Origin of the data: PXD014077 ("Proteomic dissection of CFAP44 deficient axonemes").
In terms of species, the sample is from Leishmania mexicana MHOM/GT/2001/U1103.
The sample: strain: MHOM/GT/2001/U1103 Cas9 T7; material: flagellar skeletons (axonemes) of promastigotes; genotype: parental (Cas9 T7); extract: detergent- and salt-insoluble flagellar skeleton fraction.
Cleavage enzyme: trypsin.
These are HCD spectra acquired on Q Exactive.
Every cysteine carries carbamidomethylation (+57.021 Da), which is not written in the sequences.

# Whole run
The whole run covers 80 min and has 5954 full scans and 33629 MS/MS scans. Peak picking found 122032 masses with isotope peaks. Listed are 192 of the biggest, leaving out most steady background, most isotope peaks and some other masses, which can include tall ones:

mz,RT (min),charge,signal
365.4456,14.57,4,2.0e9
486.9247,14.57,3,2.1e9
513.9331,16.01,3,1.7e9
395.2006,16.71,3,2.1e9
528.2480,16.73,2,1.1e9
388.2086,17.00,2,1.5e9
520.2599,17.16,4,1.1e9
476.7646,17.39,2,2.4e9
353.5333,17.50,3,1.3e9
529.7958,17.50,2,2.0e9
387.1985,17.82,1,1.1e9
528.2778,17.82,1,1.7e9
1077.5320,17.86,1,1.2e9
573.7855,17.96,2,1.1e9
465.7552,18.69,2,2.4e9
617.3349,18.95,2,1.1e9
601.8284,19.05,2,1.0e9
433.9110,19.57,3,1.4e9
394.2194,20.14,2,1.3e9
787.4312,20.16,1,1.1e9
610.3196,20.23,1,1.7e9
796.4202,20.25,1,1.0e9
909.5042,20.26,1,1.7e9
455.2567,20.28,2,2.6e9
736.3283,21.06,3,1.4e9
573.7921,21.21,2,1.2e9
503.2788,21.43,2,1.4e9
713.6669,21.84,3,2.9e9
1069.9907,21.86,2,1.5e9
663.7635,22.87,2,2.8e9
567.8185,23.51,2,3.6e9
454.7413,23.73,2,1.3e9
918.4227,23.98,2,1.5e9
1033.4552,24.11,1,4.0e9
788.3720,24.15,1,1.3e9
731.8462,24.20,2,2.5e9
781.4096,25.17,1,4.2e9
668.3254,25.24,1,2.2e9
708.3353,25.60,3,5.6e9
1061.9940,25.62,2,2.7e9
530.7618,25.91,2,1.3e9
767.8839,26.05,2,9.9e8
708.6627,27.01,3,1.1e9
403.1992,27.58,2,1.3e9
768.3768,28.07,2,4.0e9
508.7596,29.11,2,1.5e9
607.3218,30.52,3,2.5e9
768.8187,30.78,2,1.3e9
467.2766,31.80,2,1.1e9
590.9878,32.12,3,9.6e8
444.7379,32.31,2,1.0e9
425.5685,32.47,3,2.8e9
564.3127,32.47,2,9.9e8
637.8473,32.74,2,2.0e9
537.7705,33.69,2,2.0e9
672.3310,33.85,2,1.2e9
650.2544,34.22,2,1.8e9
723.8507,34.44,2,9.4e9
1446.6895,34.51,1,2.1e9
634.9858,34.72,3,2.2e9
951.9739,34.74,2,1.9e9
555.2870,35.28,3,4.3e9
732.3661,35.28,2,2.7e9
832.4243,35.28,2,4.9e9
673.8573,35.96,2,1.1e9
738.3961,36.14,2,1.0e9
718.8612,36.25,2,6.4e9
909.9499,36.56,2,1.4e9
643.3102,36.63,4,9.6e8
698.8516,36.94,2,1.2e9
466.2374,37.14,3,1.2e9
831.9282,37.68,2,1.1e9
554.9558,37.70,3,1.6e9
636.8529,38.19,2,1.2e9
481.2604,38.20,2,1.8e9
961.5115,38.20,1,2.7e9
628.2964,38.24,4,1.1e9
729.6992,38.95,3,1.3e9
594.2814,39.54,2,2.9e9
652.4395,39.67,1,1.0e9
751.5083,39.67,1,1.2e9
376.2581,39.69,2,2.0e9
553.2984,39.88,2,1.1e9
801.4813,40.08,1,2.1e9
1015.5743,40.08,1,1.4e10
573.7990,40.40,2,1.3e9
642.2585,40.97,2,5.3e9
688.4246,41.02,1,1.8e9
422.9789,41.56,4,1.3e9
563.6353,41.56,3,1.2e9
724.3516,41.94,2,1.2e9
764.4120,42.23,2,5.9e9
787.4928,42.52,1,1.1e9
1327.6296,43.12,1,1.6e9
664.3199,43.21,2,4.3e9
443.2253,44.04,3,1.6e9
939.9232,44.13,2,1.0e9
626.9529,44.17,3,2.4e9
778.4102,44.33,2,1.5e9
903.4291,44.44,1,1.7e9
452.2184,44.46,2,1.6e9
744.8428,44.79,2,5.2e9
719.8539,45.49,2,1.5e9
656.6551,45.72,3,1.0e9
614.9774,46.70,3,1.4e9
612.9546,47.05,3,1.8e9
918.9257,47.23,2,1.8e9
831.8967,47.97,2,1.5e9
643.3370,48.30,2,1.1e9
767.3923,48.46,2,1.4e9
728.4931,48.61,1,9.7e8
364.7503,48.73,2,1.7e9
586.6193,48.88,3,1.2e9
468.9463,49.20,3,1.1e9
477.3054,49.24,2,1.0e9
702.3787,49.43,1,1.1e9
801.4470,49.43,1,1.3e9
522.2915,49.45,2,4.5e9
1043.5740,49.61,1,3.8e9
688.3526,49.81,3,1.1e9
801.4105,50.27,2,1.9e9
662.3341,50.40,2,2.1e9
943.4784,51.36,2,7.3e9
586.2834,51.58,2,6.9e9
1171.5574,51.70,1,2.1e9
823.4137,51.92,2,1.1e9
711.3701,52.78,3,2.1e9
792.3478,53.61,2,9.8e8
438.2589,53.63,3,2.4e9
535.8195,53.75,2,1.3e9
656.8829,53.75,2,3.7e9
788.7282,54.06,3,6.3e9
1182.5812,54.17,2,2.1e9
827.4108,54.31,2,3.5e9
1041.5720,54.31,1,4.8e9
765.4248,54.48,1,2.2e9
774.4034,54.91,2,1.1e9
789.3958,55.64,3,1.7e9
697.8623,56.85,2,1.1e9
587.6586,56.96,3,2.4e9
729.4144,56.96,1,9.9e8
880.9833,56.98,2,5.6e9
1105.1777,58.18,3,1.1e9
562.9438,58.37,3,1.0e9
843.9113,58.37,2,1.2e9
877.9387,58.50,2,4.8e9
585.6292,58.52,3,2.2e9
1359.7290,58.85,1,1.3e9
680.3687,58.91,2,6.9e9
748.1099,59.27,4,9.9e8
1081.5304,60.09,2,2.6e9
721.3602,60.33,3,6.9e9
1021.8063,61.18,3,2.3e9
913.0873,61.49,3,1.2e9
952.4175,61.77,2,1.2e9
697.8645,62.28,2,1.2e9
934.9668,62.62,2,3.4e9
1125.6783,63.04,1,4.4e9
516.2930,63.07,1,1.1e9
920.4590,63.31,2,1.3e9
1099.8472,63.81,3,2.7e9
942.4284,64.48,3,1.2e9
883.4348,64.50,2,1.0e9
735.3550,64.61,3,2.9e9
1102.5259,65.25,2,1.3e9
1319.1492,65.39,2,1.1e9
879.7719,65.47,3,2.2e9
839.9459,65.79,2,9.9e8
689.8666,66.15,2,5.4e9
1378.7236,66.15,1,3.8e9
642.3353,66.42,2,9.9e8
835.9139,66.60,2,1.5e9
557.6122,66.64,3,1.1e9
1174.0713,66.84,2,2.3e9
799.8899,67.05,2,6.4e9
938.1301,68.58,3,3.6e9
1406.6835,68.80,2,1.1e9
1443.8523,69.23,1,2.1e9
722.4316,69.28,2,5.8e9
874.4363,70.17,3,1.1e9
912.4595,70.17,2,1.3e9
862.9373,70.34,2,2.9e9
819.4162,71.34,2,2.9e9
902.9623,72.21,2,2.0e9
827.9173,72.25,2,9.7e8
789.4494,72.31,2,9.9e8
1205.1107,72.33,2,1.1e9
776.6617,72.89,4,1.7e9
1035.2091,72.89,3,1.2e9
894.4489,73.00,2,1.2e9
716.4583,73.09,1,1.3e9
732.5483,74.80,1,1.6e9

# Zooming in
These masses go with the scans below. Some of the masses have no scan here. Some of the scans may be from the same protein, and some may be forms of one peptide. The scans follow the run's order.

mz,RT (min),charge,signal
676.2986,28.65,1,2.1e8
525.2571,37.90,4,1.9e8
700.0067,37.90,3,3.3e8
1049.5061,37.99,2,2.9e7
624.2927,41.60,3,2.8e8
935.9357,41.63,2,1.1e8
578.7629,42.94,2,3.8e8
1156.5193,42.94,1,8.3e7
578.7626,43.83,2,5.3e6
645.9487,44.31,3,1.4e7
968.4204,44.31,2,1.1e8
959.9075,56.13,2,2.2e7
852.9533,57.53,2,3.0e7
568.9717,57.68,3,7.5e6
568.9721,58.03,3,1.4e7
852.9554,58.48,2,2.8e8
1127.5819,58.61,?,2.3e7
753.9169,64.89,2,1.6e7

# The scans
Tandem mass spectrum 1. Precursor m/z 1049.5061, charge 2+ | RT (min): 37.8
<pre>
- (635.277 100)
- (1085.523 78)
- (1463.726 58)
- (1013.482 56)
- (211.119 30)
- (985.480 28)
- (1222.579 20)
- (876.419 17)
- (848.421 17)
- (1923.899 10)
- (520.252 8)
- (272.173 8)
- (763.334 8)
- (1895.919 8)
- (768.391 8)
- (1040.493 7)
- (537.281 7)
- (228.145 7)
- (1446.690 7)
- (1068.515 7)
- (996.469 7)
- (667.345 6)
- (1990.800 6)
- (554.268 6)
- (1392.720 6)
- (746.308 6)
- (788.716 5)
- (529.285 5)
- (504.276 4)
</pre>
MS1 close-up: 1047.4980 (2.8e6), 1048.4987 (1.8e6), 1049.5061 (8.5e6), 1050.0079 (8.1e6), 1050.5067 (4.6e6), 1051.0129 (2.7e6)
ID: ARYEDAGLHPGYTYSLER
How sure: 99%
Alternative assignments: -
Protein: Calpain catalytic domain-containing protein (LmxM_30_0440_1, E8NHG6)
Annotated peaks:
| m/z | ion |
|---|---|
| 211.12 | b2-NH3 |
| 228.15 | b2 |
| 504.28 | y4 |
| 520.25 | b4 |
| 635.28 | b5 |
| 667.35 | y5 |
| 746.31 | b7-NH3 |
| 763.33 | b7 |
| 768.39 | y6 |
| 848.42 | a8 |
| 876.42 | b8 |
| 985.48 | a9 |
| 1013.48 | b9 |
| 1040.49 | parent-H2O^2 |
| 1068.52 | y9-NH3 |
| 1085.52 | y9 |
| 1222.58 | y10 |
| 1446.69 | y13-NH3 |
| 1463.73 | y13 |
| 1923.90 | b17 |

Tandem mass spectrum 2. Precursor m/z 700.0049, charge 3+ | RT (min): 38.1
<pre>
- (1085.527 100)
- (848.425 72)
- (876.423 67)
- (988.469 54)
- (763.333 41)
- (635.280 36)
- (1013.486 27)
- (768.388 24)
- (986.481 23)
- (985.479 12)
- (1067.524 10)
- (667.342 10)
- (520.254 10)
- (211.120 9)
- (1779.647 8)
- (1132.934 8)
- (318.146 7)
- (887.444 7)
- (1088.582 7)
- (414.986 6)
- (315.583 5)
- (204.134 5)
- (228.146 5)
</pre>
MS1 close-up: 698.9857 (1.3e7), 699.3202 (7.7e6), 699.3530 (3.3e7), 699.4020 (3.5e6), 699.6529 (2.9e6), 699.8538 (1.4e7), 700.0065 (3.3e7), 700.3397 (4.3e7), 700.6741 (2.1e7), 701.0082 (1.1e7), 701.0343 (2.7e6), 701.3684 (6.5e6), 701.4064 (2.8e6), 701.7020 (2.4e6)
Same neutral mass as scan 1, in a different charge state and at about the same time. The peaks in common include that scan's b4, b5, b7, b8, b9, y5, y6 and y9.
ID: ARYEDAGLHPGYTYSLER
How sure: 99%
Alternative assignments: -
Protein: Calpain catalytic domain-containing protein (LmxM_30_0440_1, E8NHG6)
Annotated peaks:
| m/z | ion |
|---|---|
| 211.12 | b2-NH3 |
| 228.15 | b2 |
| 318.15 | b5^2 |
| 520.25 | b4 |
| 635.28 | b5 |
| 667.34 | y5 |
| 763.33 | b7 |
| 768.39 | y6 |
| 848.43 | a8 |
| 876.42 | b8 |
| 988.47 | y8 |
| 1013.49 | b9 |
| 1067.52 | y9-H2O |
| 1085.53 | y9 |

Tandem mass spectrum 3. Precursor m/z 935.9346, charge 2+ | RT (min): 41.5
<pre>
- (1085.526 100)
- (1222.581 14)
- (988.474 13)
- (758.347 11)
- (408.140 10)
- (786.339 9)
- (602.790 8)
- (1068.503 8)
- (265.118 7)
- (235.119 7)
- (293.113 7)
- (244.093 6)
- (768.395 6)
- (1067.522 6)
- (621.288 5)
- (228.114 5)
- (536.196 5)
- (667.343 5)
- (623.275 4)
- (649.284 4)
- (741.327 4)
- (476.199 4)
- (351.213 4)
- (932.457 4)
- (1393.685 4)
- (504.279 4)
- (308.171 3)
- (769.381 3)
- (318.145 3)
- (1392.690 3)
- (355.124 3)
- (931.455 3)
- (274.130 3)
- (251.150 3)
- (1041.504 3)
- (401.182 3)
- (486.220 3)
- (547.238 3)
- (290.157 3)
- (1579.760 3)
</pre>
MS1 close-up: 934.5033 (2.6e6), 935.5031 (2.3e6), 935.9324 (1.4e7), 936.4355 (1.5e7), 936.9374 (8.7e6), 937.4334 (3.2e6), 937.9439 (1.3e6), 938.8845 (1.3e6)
Compared with scan 2, the neutral mass is about 227.14 Da lighter. Recurring here: that scan's y5, y6, y8 and y9. Shifted by that mass: scan 2's b4 to 293.11 (b2 here), b5 to 408.14 (b3 here), b7 to 536.20 (b5 here), b8 to 649.28 (b6 here), b9 to 786.34 (b7 here).
ID: YEDAGLHPGYTYSLER
How sure: 99%
Alternative assignments: -
Protein: Calpain catalytic domain-containing protein (LmxM_30_0440_1, E8NHG6)
Annotated peaks:
| m/z | ion |
|---|---|
| 235.12 | internal HP |
| 244.09 | internal DAG |
| 251.15 | internal LH |
| 265.12 | a2 |
| 293.11 | b2 |
| 308.17 | internal GLH |
| 318.15 | internal PGY |
| 408.14 | b3 |
| 486.22 | y8-NH3^2 |
| 504.28 | y4 |
| 536.20 | b5 |
| 602.79 | y10-H2O^2 |
| 621.29 | a6 |
| 649.28 | b6 |
| 667.34 | y5 |
| 758.35 | a7 |
| 768.40 | y6 |
| 786.34 | b7 |
| 931.46 | y7 |
| 932.46 | y7 M+1 |
| 988.47 | y8 |
| 1067.52 | y9-H2O |
| 1068.50 | y9-NH3 |
| 1085.53 | y9 |
| 1222.58 | y10 |
| 1392.69 | y12 |
| 1393.69 | y12 M+1 |

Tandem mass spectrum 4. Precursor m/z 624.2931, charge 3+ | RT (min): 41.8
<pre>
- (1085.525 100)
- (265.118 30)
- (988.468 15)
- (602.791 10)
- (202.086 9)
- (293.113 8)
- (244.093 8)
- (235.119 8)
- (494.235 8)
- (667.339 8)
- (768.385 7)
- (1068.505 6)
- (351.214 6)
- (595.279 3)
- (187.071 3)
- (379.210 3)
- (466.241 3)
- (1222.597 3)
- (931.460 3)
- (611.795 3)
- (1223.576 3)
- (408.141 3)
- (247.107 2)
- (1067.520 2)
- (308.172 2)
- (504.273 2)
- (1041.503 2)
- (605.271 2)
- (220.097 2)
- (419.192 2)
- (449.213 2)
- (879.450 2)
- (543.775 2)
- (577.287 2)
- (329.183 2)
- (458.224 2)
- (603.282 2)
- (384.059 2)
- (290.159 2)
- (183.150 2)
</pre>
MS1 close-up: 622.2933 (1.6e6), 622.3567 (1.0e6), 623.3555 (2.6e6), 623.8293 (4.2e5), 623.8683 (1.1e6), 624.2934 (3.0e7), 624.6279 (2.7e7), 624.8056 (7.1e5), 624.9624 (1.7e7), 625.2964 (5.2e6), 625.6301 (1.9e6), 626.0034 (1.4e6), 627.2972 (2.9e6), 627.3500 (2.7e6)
The same neutral mass as scan 3, in a different charge state and at about the same time. Shared peaks include scan 3's b3, y4, y5, y6, y7, y8, y9 and y10.
ID: YEDAGLHPGYTYSLER
How sure: 99%
Alternative assignments: -
Protein: Calpain catalytic domain-containing protein (LmxM_30_0440_1, E8NHG6)
Annotated peaks:
| m/z | ion |
|---|---|
| 187.07 | internal DA |
| 235.12 | internal HP |
| 244.09 | internal DAG |
| 265.12 | a2 |
| 293.11 | b2 |
| 308.17 | internal GLH |
| 379.21 | internal AGLH |
| 408.14 | b3 |
| 419.19 | internal PGYT |
| 504.27 | y4 |
| 602.79 | y10-H2O^2 |
| 603.28 | y10-NH3^2 |
| 611.80 | y10^2 |
| 667.34 | y5 |
| 768.39 | y6 |
| 931.46 | y7 |
| 988.47 | y8 |
| 1067.52 | y9-H2O |
| 1068.51 | y9-NH3 |
| 1085.53 | y9 |
| 1222.60 | y10 |

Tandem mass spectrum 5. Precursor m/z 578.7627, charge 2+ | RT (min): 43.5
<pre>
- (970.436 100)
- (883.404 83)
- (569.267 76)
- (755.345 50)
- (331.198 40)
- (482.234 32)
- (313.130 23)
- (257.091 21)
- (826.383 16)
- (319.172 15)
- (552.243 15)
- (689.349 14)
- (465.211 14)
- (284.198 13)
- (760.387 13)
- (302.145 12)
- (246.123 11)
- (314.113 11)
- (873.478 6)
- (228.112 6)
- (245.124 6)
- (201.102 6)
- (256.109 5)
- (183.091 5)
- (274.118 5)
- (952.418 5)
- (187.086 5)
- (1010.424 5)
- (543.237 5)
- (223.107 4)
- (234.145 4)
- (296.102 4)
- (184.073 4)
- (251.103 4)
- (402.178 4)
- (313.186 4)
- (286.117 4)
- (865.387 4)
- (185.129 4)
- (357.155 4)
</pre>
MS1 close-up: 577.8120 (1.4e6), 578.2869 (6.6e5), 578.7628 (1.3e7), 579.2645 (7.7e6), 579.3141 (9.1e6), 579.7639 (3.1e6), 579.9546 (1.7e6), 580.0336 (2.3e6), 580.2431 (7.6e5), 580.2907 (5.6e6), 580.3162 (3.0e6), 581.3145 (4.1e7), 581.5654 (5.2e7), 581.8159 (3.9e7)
ID: WSGAWSYGSR
How sure: 99%
Alternative assignments: -
Protein: Calpain catalytic domain-containing protein (LmxM_30_0440_1, E8NHG6)
Annotated peaks:
| m/z | ion |
|---|---|
| 223.11 | internal SY-CO |
| 245.12 | y2-NH3 |
| 246.12 | a2 |
| 251.10 | internal SY |
| 256.11 | b2-H2O |
| 274.12 | b2 |
| 302.15 | y3-NH3 |
| 313.13 | b3-H2O |
| 319.17 | y3 |
| 402.18 | b4 |
| 465.21 | y4-NH3 |
| 482.23 | y4 |
| 552.24 | y5-NH3 |
| 569.27 | y5 |
| 755.35 | y6 |
| 826.38 | y7 |
| 865.39 | y8-H2O |
| 883.40 | y8 |
| 952.42 | y9-H2O |
| 970.44 | y9 |

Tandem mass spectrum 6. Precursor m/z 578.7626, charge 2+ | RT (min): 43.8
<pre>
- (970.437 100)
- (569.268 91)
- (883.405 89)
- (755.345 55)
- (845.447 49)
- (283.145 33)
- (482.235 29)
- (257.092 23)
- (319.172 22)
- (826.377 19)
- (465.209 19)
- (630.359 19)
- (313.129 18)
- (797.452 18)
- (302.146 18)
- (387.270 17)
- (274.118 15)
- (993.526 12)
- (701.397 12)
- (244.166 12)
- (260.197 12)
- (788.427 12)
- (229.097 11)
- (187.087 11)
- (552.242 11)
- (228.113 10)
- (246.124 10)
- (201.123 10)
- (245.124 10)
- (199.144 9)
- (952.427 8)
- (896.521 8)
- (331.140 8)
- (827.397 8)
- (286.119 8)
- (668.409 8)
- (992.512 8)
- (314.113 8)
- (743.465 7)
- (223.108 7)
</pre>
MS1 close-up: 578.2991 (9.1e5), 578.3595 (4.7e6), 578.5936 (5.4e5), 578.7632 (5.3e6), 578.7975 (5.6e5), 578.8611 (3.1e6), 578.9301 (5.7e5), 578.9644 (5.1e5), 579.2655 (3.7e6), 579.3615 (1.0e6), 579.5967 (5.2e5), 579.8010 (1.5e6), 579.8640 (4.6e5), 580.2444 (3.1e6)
Same precursor as scan 5 and at about the same time. Recurring here: that scan's b2, y3, y4, y5, y6, y7, y8 and y9.
ID: WSGAWSYGSR
How sure: 99%
Alternative assignments: -
Protein: Calpain catalytic domain-containing protein (LmxM_30_0440_1, E8NHG6)
Annotated peaks:
| m/z | ion |
|---|---|
| 245.12 | y2-NH3 |
| 246.12 | a2 |
| 274.12 | b2 |
| 302.15 | y3-NH3 |
| 313.13 | b3-H2O |
| 319.17 | y3 |
| 331.14 | b3 |
| 465.21 | y4-NH3 |
| 482.24 | y4 |
| 552.24 | y5-NH3 |
| 569.27 | y5 |
| 755.35 | y6 |
| 826.38 | y7 |
| 883.41 | y8 |
| 952.43 | y9-H2O |
| 970.44 | y9 |
Probably co-isolated: KGVQALAEVLK, 2+, precursor 578.36. Ions: y2 260.20, b7 668.41, y7 743.47, b8 797.45, b9 896.52

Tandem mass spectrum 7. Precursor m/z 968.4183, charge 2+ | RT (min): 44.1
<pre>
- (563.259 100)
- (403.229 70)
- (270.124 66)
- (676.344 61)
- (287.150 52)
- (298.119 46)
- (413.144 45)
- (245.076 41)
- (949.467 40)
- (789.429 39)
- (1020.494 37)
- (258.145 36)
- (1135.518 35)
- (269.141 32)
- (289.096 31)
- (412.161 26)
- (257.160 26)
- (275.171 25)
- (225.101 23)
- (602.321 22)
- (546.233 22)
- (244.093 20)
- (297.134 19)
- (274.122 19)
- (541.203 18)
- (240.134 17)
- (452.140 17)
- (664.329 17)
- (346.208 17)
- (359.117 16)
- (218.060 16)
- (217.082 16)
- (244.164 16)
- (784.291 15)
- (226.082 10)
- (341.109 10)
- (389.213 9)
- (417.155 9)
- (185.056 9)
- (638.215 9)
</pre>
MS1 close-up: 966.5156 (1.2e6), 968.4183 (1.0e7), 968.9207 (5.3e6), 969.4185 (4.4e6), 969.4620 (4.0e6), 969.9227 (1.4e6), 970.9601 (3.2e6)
ID: QWDENQDACLLCGAQK
How sure: 99%
Alternative assignments: -
Protein: Calpain catalytic domain-containing protein (LmxM_30_0440_1, E8NHG6)
Annotated peaks:
| m/z | ion |
|---|---|
| 217.08 | internal DE-CO |
| 218.06 | internal CG |
| 226.08 | internal EN-H2O |
| 244.09 | internal EN |
| 245.08 | internal DE |
| 257.16 | y2-H2O |
| 258.15 | y2-NH3 |
| 274.12 | internal CL |
| 275.17 | y2 |
| 287.15 | a2 |
| 289.10 | internal CGA |
| 297.13 | b2-H2O |
| 298.12 | b2-NH3 |
| 341.11 | internal DEN-H2O |
| 346.21 | y3 |
| 359.12 | internal DEN |
| 403.23 | y4 |
| 412.16 | b3-H2O |
| 413.14 | b3-NH3 |
| 417.16 | internal CGAQ |
| 541.20 | b4-H2O |
| 546.23 | y5-NH3 |
| 563.26 | y5 |
| 676.34 | y6 |
| 784.29 | b6-NH3 |
| 789.43 | y7 |
| 949.47 | y8 |
| 1020.49 | y9 |
| 1135.52 | y10 |

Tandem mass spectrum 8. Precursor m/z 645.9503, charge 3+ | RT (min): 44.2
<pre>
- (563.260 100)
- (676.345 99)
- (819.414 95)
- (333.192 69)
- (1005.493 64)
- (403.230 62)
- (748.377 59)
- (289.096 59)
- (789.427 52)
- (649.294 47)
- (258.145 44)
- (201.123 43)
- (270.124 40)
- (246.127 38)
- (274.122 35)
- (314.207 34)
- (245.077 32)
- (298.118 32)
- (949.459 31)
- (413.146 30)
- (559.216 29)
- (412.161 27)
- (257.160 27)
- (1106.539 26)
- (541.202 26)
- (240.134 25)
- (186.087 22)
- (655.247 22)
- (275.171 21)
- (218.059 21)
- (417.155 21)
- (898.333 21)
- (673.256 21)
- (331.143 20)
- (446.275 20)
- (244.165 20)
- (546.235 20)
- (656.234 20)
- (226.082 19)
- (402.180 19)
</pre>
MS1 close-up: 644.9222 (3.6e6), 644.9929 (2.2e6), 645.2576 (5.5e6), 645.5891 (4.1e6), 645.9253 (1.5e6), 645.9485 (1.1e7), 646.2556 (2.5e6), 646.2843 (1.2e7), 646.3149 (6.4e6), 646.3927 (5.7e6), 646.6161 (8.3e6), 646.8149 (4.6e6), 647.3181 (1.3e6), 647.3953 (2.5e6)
The same neutral mass as scan 7, at another charge and at about the same time. Recurring here: scan 7's y2, y4, y5, y6, y7 and y8.
ID: QWDENQDACLLCGAQK
How sure: 99%
Alternative assignments: -
Protein: Calpain catalytic domain-containing protein (LmxM_30_0440_1, E8NHG6)
Annotated peaks:
| m/z | ion |
|---|---|
| 218.06 | internal CG |
| 245.08 | internal DE |
| 246.13 | internal CL-CO |
| 257.16 | y2-H2O |
| 258.15 | y2-NH3 |
| 274.12 | internal CL |
| 275.17 | y2 |
| 289.10 | internal CGA |
| 298.12 | b2-NH3 |
| 331.14 | internal LCG |
| 402.18 | a3 |
| 403.23 | y4 |
| 412.16 | b3-H2O |
| 413.15 | b3-NH3 |
| 417.16 | internal CGAQ |
| 541.20 | b4-H2O |
| 546.24 | y5-NH3 |
| 559.22 | b4 |
| 563.26 | y5 |
| 655.25 | b5-H2O |
| 656.23 | b5-NH3 |
| 673.26 | b5 |
| 676.35 | y6 |
| 789.43 | y7 |
| 898.33 | b7-H2O |
| 949.46 | y8 |
Probably co-isolated: NATWAVSNLCR, 2+, precursor 646.31. Ions: b2 186.09, y6 748.38, y7 819.41, y8 1005.49, y9 1106.54

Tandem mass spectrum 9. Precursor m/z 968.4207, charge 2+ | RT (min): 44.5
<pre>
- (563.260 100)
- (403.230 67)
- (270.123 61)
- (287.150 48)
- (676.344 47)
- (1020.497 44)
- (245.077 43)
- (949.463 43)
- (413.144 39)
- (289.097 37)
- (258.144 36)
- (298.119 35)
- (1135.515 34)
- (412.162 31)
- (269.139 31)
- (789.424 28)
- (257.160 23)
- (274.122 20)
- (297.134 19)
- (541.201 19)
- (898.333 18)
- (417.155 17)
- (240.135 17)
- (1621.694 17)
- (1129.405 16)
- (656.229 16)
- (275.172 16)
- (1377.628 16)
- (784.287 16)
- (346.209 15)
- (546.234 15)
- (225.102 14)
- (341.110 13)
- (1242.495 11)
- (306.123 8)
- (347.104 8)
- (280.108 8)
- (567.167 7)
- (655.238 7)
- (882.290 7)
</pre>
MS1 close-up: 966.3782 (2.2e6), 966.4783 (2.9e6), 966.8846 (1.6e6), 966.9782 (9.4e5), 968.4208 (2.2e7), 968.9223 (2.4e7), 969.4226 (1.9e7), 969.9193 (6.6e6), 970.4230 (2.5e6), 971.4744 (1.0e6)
Same neutral mass as scan 8, in a different charge state and at about the same time. Shared peaks include that scan's y2, y4, y5, y6, y7 and y8.
ID: QWDENQDACLLCGAQK
How sure: 99%
Alternative assignments: -
Protein: Calpain catalytic domain-containing protein (LmxM_30_0440_1, E8NHG6)
Annotated peaks:
| m/z | ion |
|---|---|
| 245.08 | internal DE |
| 257.16 | y2-H2O |
| 258.14 | y2-NH3 |
| 274.12 | internal CL |
| 275.17 | y2 |
| 287.15 | a2 |
| 289.10 | internal CGA |
| 297.13 | b2-H2O |
| 298.12 | b2-NH3 |
| 346.21 | y3 |
| 347.10 | internal DAC |
| 403.23 | y4 |
| 412.16 | b3-H2O |
| 413.14 | b3-NH3 |
| 417.16 | internal CGAQ |
| 541.20 | b4-H2O |
| 546.23 | y5-NH3 |
| 563.26 | y5 |
| 656.23 | b5-NH3 |
| 676.34 | y6 |
| 784.29 | b6-NH3 |
| 789.42 | y7 |
| 898.33 | b7-H2O |
| 949.46 | y8 |
| 1020.50 | y9 |
| 1129.41 | b9-H2O |
| 1135.52 | y10 |
| 1242.50 | b10-H2O |
| 1377.63 | y12 |
| 1621.69 | y14 |

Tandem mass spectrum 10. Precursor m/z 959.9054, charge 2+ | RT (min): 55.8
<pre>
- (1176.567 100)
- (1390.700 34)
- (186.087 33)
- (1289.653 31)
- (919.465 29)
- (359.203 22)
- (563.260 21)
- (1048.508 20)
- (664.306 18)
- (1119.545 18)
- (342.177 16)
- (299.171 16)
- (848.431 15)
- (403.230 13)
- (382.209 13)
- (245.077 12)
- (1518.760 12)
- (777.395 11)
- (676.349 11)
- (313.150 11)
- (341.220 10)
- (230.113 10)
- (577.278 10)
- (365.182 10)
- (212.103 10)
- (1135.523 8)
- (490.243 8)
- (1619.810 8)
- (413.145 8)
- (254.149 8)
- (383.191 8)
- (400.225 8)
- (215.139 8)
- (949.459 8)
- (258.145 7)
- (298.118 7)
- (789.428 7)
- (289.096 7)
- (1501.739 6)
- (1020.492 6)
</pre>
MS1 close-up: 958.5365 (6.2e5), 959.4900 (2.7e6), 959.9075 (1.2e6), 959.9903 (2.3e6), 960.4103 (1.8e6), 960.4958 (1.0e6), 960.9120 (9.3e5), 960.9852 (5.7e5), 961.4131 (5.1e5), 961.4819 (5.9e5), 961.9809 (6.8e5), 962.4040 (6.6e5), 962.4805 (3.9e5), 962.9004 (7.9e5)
Relative to scan 7, the neutral mass is about 17.03 Da lighter. The peaks in common include scan 7's y4, y5, y6, y7, y8, y9 and y10.
ID: [Gln->pyro-Glu]-QWDENQDACLLCGAQK
How sure: 99%
Alternative assignments: -
Protein: Calpain catalytic domain-containing protein (LmxM_30_0440_1, E8NHG6)
Annotated peaks:
| m/z | ion |
|---|---|
| 258.15 | y2-NH3 |
| 298.12 | b2 |
| 403.23 | y4 |
| 413.15 | b3 |
| 563.26 | y5 |
| 676.35 | y6 |
| 789.43 | y7 |
| 949.46 | y8 |
| 1020.49 | y9 |
| 1135.52 | y10 |
Probably co-isolated: ANLTQTIGAEAALSSMPSR, 2+, precursor 959.49. Ions: b2 186.09, b3 299.17, y3 359.20, y4 490.24, y5 577.28, y6 664.31, y7 777.40, y8 848.43, y9 919.47, y10 1048.51, y11 1119.55, y12 1176.57, y13 1289.65, y14 1390.70, y15 1518.76, y16 1619.81

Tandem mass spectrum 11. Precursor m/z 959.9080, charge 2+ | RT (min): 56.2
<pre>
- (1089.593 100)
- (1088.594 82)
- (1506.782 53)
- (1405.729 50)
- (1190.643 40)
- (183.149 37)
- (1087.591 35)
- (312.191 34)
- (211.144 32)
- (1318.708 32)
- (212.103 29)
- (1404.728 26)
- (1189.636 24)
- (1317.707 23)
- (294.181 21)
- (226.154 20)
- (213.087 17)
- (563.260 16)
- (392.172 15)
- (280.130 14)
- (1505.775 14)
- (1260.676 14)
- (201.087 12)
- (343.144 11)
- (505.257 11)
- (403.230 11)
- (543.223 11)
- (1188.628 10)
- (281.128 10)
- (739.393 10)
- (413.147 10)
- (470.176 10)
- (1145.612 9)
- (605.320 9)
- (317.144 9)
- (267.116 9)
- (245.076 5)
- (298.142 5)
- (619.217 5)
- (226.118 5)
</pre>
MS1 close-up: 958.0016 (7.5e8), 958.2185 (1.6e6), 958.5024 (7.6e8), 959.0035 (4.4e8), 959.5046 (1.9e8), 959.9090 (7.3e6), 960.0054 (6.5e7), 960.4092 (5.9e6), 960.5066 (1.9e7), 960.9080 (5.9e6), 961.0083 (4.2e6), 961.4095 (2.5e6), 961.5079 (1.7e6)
The same precursor as scan 10 and at about the same time. The peaks in common include that scan's b3, y4 and y5.
ID: [Gln->pyro-Glu]-QWDENQDACLLCGAQK
How sure: 60%
Alternative assignments: -
Protein: Calpain catalytic domain-containing protein (LmxM_30_0440_1, E8NHG6), if the peptide is right
Annotated peaks:
| m/z | ion |
|---|---|
| 403.23 | y4 |
| 413.15 | b3 |
| 563.26 | y5 |

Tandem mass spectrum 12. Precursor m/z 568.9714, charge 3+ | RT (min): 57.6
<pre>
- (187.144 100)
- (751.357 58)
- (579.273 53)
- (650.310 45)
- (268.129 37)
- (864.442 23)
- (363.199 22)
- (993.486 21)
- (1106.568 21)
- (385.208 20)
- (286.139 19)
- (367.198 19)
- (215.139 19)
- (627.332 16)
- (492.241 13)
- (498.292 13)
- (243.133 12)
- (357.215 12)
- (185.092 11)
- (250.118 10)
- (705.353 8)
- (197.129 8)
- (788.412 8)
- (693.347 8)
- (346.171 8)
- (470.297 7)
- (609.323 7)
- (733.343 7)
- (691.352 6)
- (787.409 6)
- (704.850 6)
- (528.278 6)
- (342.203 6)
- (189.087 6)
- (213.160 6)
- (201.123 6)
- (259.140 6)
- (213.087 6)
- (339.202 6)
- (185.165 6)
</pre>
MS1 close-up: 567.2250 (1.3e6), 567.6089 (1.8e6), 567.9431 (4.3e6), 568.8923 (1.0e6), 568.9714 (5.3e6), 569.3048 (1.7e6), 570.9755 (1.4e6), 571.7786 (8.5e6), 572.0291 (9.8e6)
ID: TIPSTVLEITASESTR
How sure: 99%
Alternative assignments: -
Protein: Calpain catalytic domain-containing protein (LmxM_30_0440_1, E8NHG6)
Annotated peaks:
| m/z | ion |
|---|---|
| 185.09 | internal PS |
| 185.17 | internal VL-CO |
| 187.14 | a2 |
| 189.09 | internal ST |
| 197.13 | b2-H2O |
| 201.12 | internal TV |
| 213.16 | internal VL |
| 215.14 | b2 |
| 243.13 | internal LE |
| 259.14 | y2-NH3 |
| 268.13 | internal PST-H2O |
| 286.14 | internal PST |
| 342.20 | internal VLE |
| 346.17 | y3-NH3 |
| 363.20 | y3 |
| 385.21 | internal PSTV |
| 492.24 | y4 |
| 498.29 | internal PSTVL |
| 579.27 | y5 |
| 627.33 | internal PSTVLE |
| 650.31 | y6 |
| 733.34 | y7-H2O |
| 751.36 | y7 |
| 864.44 | y8 |
| 993.49 | y9 |
| 1106.57 | y10 |

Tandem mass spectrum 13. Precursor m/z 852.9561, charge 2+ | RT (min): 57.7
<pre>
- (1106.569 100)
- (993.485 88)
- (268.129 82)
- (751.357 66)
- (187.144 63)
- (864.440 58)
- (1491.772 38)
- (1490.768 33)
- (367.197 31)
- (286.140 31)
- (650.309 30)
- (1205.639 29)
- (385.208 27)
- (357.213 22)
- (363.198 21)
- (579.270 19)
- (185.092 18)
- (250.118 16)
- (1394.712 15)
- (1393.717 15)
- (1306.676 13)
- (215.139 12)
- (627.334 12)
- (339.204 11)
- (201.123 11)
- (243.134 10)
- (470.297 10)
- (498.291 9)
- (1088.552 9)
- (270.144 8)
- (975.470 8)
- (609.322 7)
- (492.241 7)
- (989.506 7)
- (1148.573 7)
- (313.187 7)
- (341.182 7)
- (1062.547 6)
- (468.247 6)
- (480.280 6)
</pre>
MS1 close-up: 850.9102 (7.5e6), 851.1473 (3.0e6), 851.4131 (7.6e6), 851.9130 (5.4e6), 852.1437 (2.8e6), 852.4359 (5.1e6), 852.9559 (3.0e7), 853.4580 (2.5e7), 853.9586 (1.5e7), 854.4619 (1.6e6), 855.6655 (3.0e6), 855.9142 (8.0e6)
The same neutral mass as scan 12, at another charge and at about the same time. The peaks in common include that scan's y3, y4, y5, y6, y7, y8, y9 and y10.
ID: TIPSTVLEITASESTR
How sure: 99%
Alternative assignments: -
Protein: Calpain catalytic domain-containing protein (LmxM_30_0440_1, E8NHG6)
Annotated peaks:
| m/z | ion |
|---|---|
| 185.09 | internal PS |
| 187.14 | a2 |
| 201.12 | internal TV |
| 215.14 | b2 |
| 243.13 | internal LE |
| 268.13 | internal PST-H2O |
| 286.14 | internal PST |
| 363.20 | y3 |
| 385.21 | internal PSTV |
| 492.24 | y4 |
| 498.29 | internal PSTVL |
| 579.27 | y5 |
| 627.33 | internal PSTVLE |
| 650.31 | y6 |
| 751.36 | y7 |
| 864.44 | y8 |
| 975.47 | y9-H2O |
| 993.49 | y9 |
| 1088.55 | y10-H2O |
| 1106.57 | y10 |
| 1205.64 | y11 |
| 1306.68 | y12 |
| 1393.72 | y13 |
| 1394.71 | y13 M+1 |
| 1490.77 | y14 |
| 1491.77 | y14 M+1 |

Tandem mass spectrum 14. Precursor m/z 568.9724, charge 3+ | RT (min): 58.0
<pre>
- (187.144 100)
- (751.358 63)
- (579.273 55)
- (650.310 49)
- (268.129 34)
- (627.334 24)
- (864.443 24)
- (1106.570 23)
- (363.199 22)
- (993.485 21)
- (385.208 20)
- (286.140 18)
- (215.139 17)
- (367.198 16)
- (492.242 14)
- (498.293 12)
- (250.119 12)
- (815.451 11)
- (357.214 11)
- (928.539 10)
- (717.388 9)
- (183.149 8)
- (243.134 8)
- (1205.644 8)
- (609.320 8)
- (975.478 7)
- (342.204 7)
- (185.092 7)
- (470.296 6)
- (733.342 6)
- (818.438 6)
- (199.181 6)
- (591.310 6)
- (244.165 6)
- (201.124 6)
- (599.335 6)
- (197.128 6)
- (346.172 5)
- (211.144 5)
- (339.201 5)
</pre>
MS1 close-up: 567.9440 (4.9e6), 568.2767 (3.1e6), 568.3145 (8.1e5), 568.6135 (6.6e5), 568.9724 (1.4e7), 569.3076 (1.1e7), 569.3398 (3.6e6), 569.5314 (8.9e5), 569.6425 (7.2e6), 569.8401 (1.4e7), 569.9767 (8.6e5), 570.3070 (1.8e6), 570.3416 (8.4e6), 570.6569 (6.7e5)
Same neutral mass as scan 13, at another charge and at about the same time. The peaks in common include scan 13's y4, y5, y6, y7, y8, y9, y10 and y11.
ID: TIPSTVLEITASESTR
How sure: 99%
Alternative assignments: -
Protein: Calpain catalytic domain-containing protein (LmxM_30_0440_1, E8NHG6)
Annotated peaks:
| m/z | ion |
|---|---|
| 183.15 | internal IP-CO |
| 185.09 | internal PS |
| 187.14 | a2 |
| 197.13 | b2-H2O |
| 201.12 | internal TV |
| 211.14 | internal IP |
| 215.14 | b2 |
| 243.13 | internal LE |
| 268.13 | internal PST-H2O |
| 286.14 | internal PST |
| 342.20 | internal VLE |
| 346.17 | y3-NH3 |
| 363.20 | y3 |
| 385.21 | internal PSTV |
| 492.24 | y4 |
| 498.29 | internal PSTVL |
| 579.27 | y5 |
| 599.34 | b6 |
| 627.33 | internal PSTVLE |
| 650.31 | y6 |
| 733.34 | y7-H2O |
| 751.36 | y7 |
| 864.44 | y8 |
| 975.48 | y9-H2O |
| 993.49 | y9 |
| 1106.57 | y10 |
| 1205.64 | y11 |

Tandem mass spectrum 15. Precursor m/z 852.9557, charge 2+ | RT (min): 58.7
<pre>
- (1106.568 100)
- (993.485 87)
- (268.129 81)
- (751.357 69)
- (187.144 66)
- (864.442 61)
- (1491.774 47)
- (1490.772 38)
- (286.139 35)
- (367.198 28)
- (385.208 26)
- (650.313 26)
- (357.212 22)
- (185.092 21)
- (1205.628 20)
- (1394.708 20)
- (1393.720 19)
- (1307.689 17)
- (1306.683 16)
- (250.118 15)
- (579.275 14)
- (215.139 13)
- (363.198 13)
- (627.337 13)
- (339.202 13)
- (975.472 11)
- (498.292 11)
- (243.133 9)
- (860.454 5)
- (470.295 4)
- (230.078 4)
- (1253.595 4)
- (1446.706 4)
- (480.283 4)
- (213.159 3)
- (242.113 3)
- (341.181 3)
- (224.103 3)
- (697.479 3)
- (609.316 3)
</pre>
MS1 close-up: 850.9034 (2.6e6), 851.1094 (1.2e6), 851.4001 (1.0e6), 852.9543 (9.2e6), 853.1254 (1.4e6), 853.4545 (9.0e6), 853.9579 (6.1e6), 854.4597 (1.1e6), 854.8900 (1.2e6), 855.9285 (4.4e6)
Same precursor as scan 13. Shared peaks include scan 13's y7, y8, y9, y10, y11, y12, y13 and y14.
ID: TIPSTVLEITASESTR
How sure: 99%
Alternative assignments: -
Protein: Calpain catalytic domain-containing protein (LmxM_30_0440_1, E8NHG6)
Annotated peaks:
| m/z | ion |
|---|---|
| 185.09 | internal PS |
| 187.14 | a2 |
| 213.16 | internal VL |
| 215.14 | b2 |
| 243.13 | internal LE |
| 268.13 | internal PST-H2O |
| 286.14 | internal PST |
| 363.20 | y3 |
| 385.21 | internal PSTV |
| 498.29 | internal PSTVL |
| 579.28 | y5 |
| 627.34 | internal PSTVLE |
| 650.31 | y6 |
| 751.36 | y7 |
| 864.44 | y8 |
| 975.47 | y9-H2O |
| 993.49 | y9 |
| 1106.57 | y10 |
| 1205.63 | y11 |
| 1306.68 | y12 |
| 1307.69 | y12 M+1 |
| 1393.72 | y13 |
| 1490.77 | y14 |
| 1491.77 | y14 M+1 |

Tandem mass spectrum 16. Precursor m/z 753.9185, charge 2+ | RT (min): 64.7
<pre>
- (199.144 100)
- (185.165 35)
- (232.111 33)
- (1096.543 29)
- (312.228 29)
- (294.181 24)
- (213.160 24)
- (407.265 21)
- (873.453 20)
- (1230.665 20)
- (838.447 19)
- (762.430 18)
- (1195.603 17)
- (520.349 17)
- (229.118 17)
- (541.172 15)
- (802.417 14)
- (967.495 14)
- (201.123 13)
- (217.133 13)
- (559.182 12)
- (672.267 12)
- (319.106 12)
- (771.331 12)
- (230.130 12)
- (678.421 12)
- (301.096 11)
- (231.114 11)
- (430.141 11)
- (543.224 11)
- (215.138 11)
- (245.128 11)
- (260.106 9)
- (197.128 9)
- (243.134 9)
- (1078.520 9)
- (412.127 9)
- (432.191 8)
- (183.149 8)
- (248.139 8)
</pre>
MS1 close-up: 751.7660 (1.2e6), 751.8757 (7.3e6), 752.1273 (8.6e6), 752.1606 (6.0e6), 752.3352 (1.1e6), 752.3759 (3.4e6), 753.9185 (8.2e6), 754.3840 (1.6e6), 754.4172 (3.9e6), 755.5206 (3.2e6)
ID: VVIVEECGTLLFK
How sure: 99%
Alternative assignments: -
Protein: Calpain catalytic domain-containing protein (LmxM_30_0440_1, E8NHG6)
Annotated peaks:
| m/z | ion |
|---|---|
| 185.17 | internal VI-CO |
| 197.13 | internal TL-H2O |
| 199.14 | b2 |
| 201.12 | internal VE-CO |
| 213.16 | internal VI |
| 215.14 | internal TL |
| 229.12 | internal VE |
| 294.18 | y2 |
| 301.10 | internal CGT-H2O |
| 312.23 | b3 |
| 319.11 | internal CGT |
| 407.27 | y3 |
| 432.19 | internal CGTL |
| 520.35 | y4 |
| 678.42 | y6 |
| 838.45 | y7 |
| 967.50 | y8 |
| 1078.52 | y9-H2O |
| 1096.54 | y9 |
| 1195.60 | y10 |

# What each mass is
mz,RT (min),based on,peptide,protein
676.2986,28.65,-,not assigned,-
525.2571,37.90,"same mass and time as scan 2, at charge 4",ARYEDAGLHPGYTYSLER,Calpain catalytic domain-containing protein (E8NHG6)
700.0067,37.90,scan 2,ARYEDAGLHPGYTYSLER,Calpain catalytic domain-containing protein (E8NHG6)
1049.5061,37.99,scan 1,ARYEDAGLHPGYTYSLER,Calpain catalytic domain-containing protein (E8NHG6)
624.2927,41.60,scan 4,YEDAGLHPGYTYSLER,Calpain catalytic domain-containing protein (E8NHG6)
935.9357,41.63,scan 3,YEDAGLHPGYTYSLER,Calpain catalytic domain-containing protein (E8NHG6)
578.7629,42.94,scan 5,WSGAWSYGSR,Calpain catalytic domain-containing protein (E8NHG6)
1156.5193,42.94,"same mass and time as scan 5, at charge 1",WSGAWSYGSR,Calpain catalytic domain-containing protein (E8NHG6)
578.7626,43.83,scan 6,WSGAWSYGSR,Calpain catalytic domain-containing protein (E8NHG6)
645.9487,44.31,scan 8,QWDENQDACLLCGAQK,Calpain catalytic domain-containing protein (E8NHG6)
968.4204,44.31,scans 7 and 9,QWDENQDACLLCGAQK,Calpain catalytic domain-containing protein (E8NHG6)
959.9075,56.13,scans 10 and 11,[Gln->pyro-Glu]-QWDENQDACLLCGAQK,Calpain catalytic domain-containing protein (E8NHG6)
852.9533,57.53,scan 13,TIPSTVLEITASESTR,Calpain catalytic domain-containing protein (E8NHG6)
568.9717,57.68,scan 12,TIPSTVLEITASESTR,Calpain catalytic domain-containing protein (E8NHG6)
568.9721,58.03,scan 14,TIPSTVLEITASESTR,Calpain catalytic domain-containing protein (E8NHG6)
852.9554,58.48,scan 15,TIPSTVLEITASESTR,Calpain catalytic domain-containing protein (E8NHG6)
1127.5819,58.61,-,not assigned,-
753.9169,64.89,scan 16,VVIVEECGTLLFK,Calpain catalytic domain-containing protein (E8NHG6)

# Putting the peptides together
- Scans 1, 2, 3, 4, 5, 6, 7, 8, 9, 10, 12, 13, 14, 15 and 16: 6 peptides of Calpain catalytic domain-containing protein (LmxM_30_0440_1, E8NHG6). These scans cover residues 444-474, 485-510 and 552-567 of its 724 residues. Scan 11 may belong here too.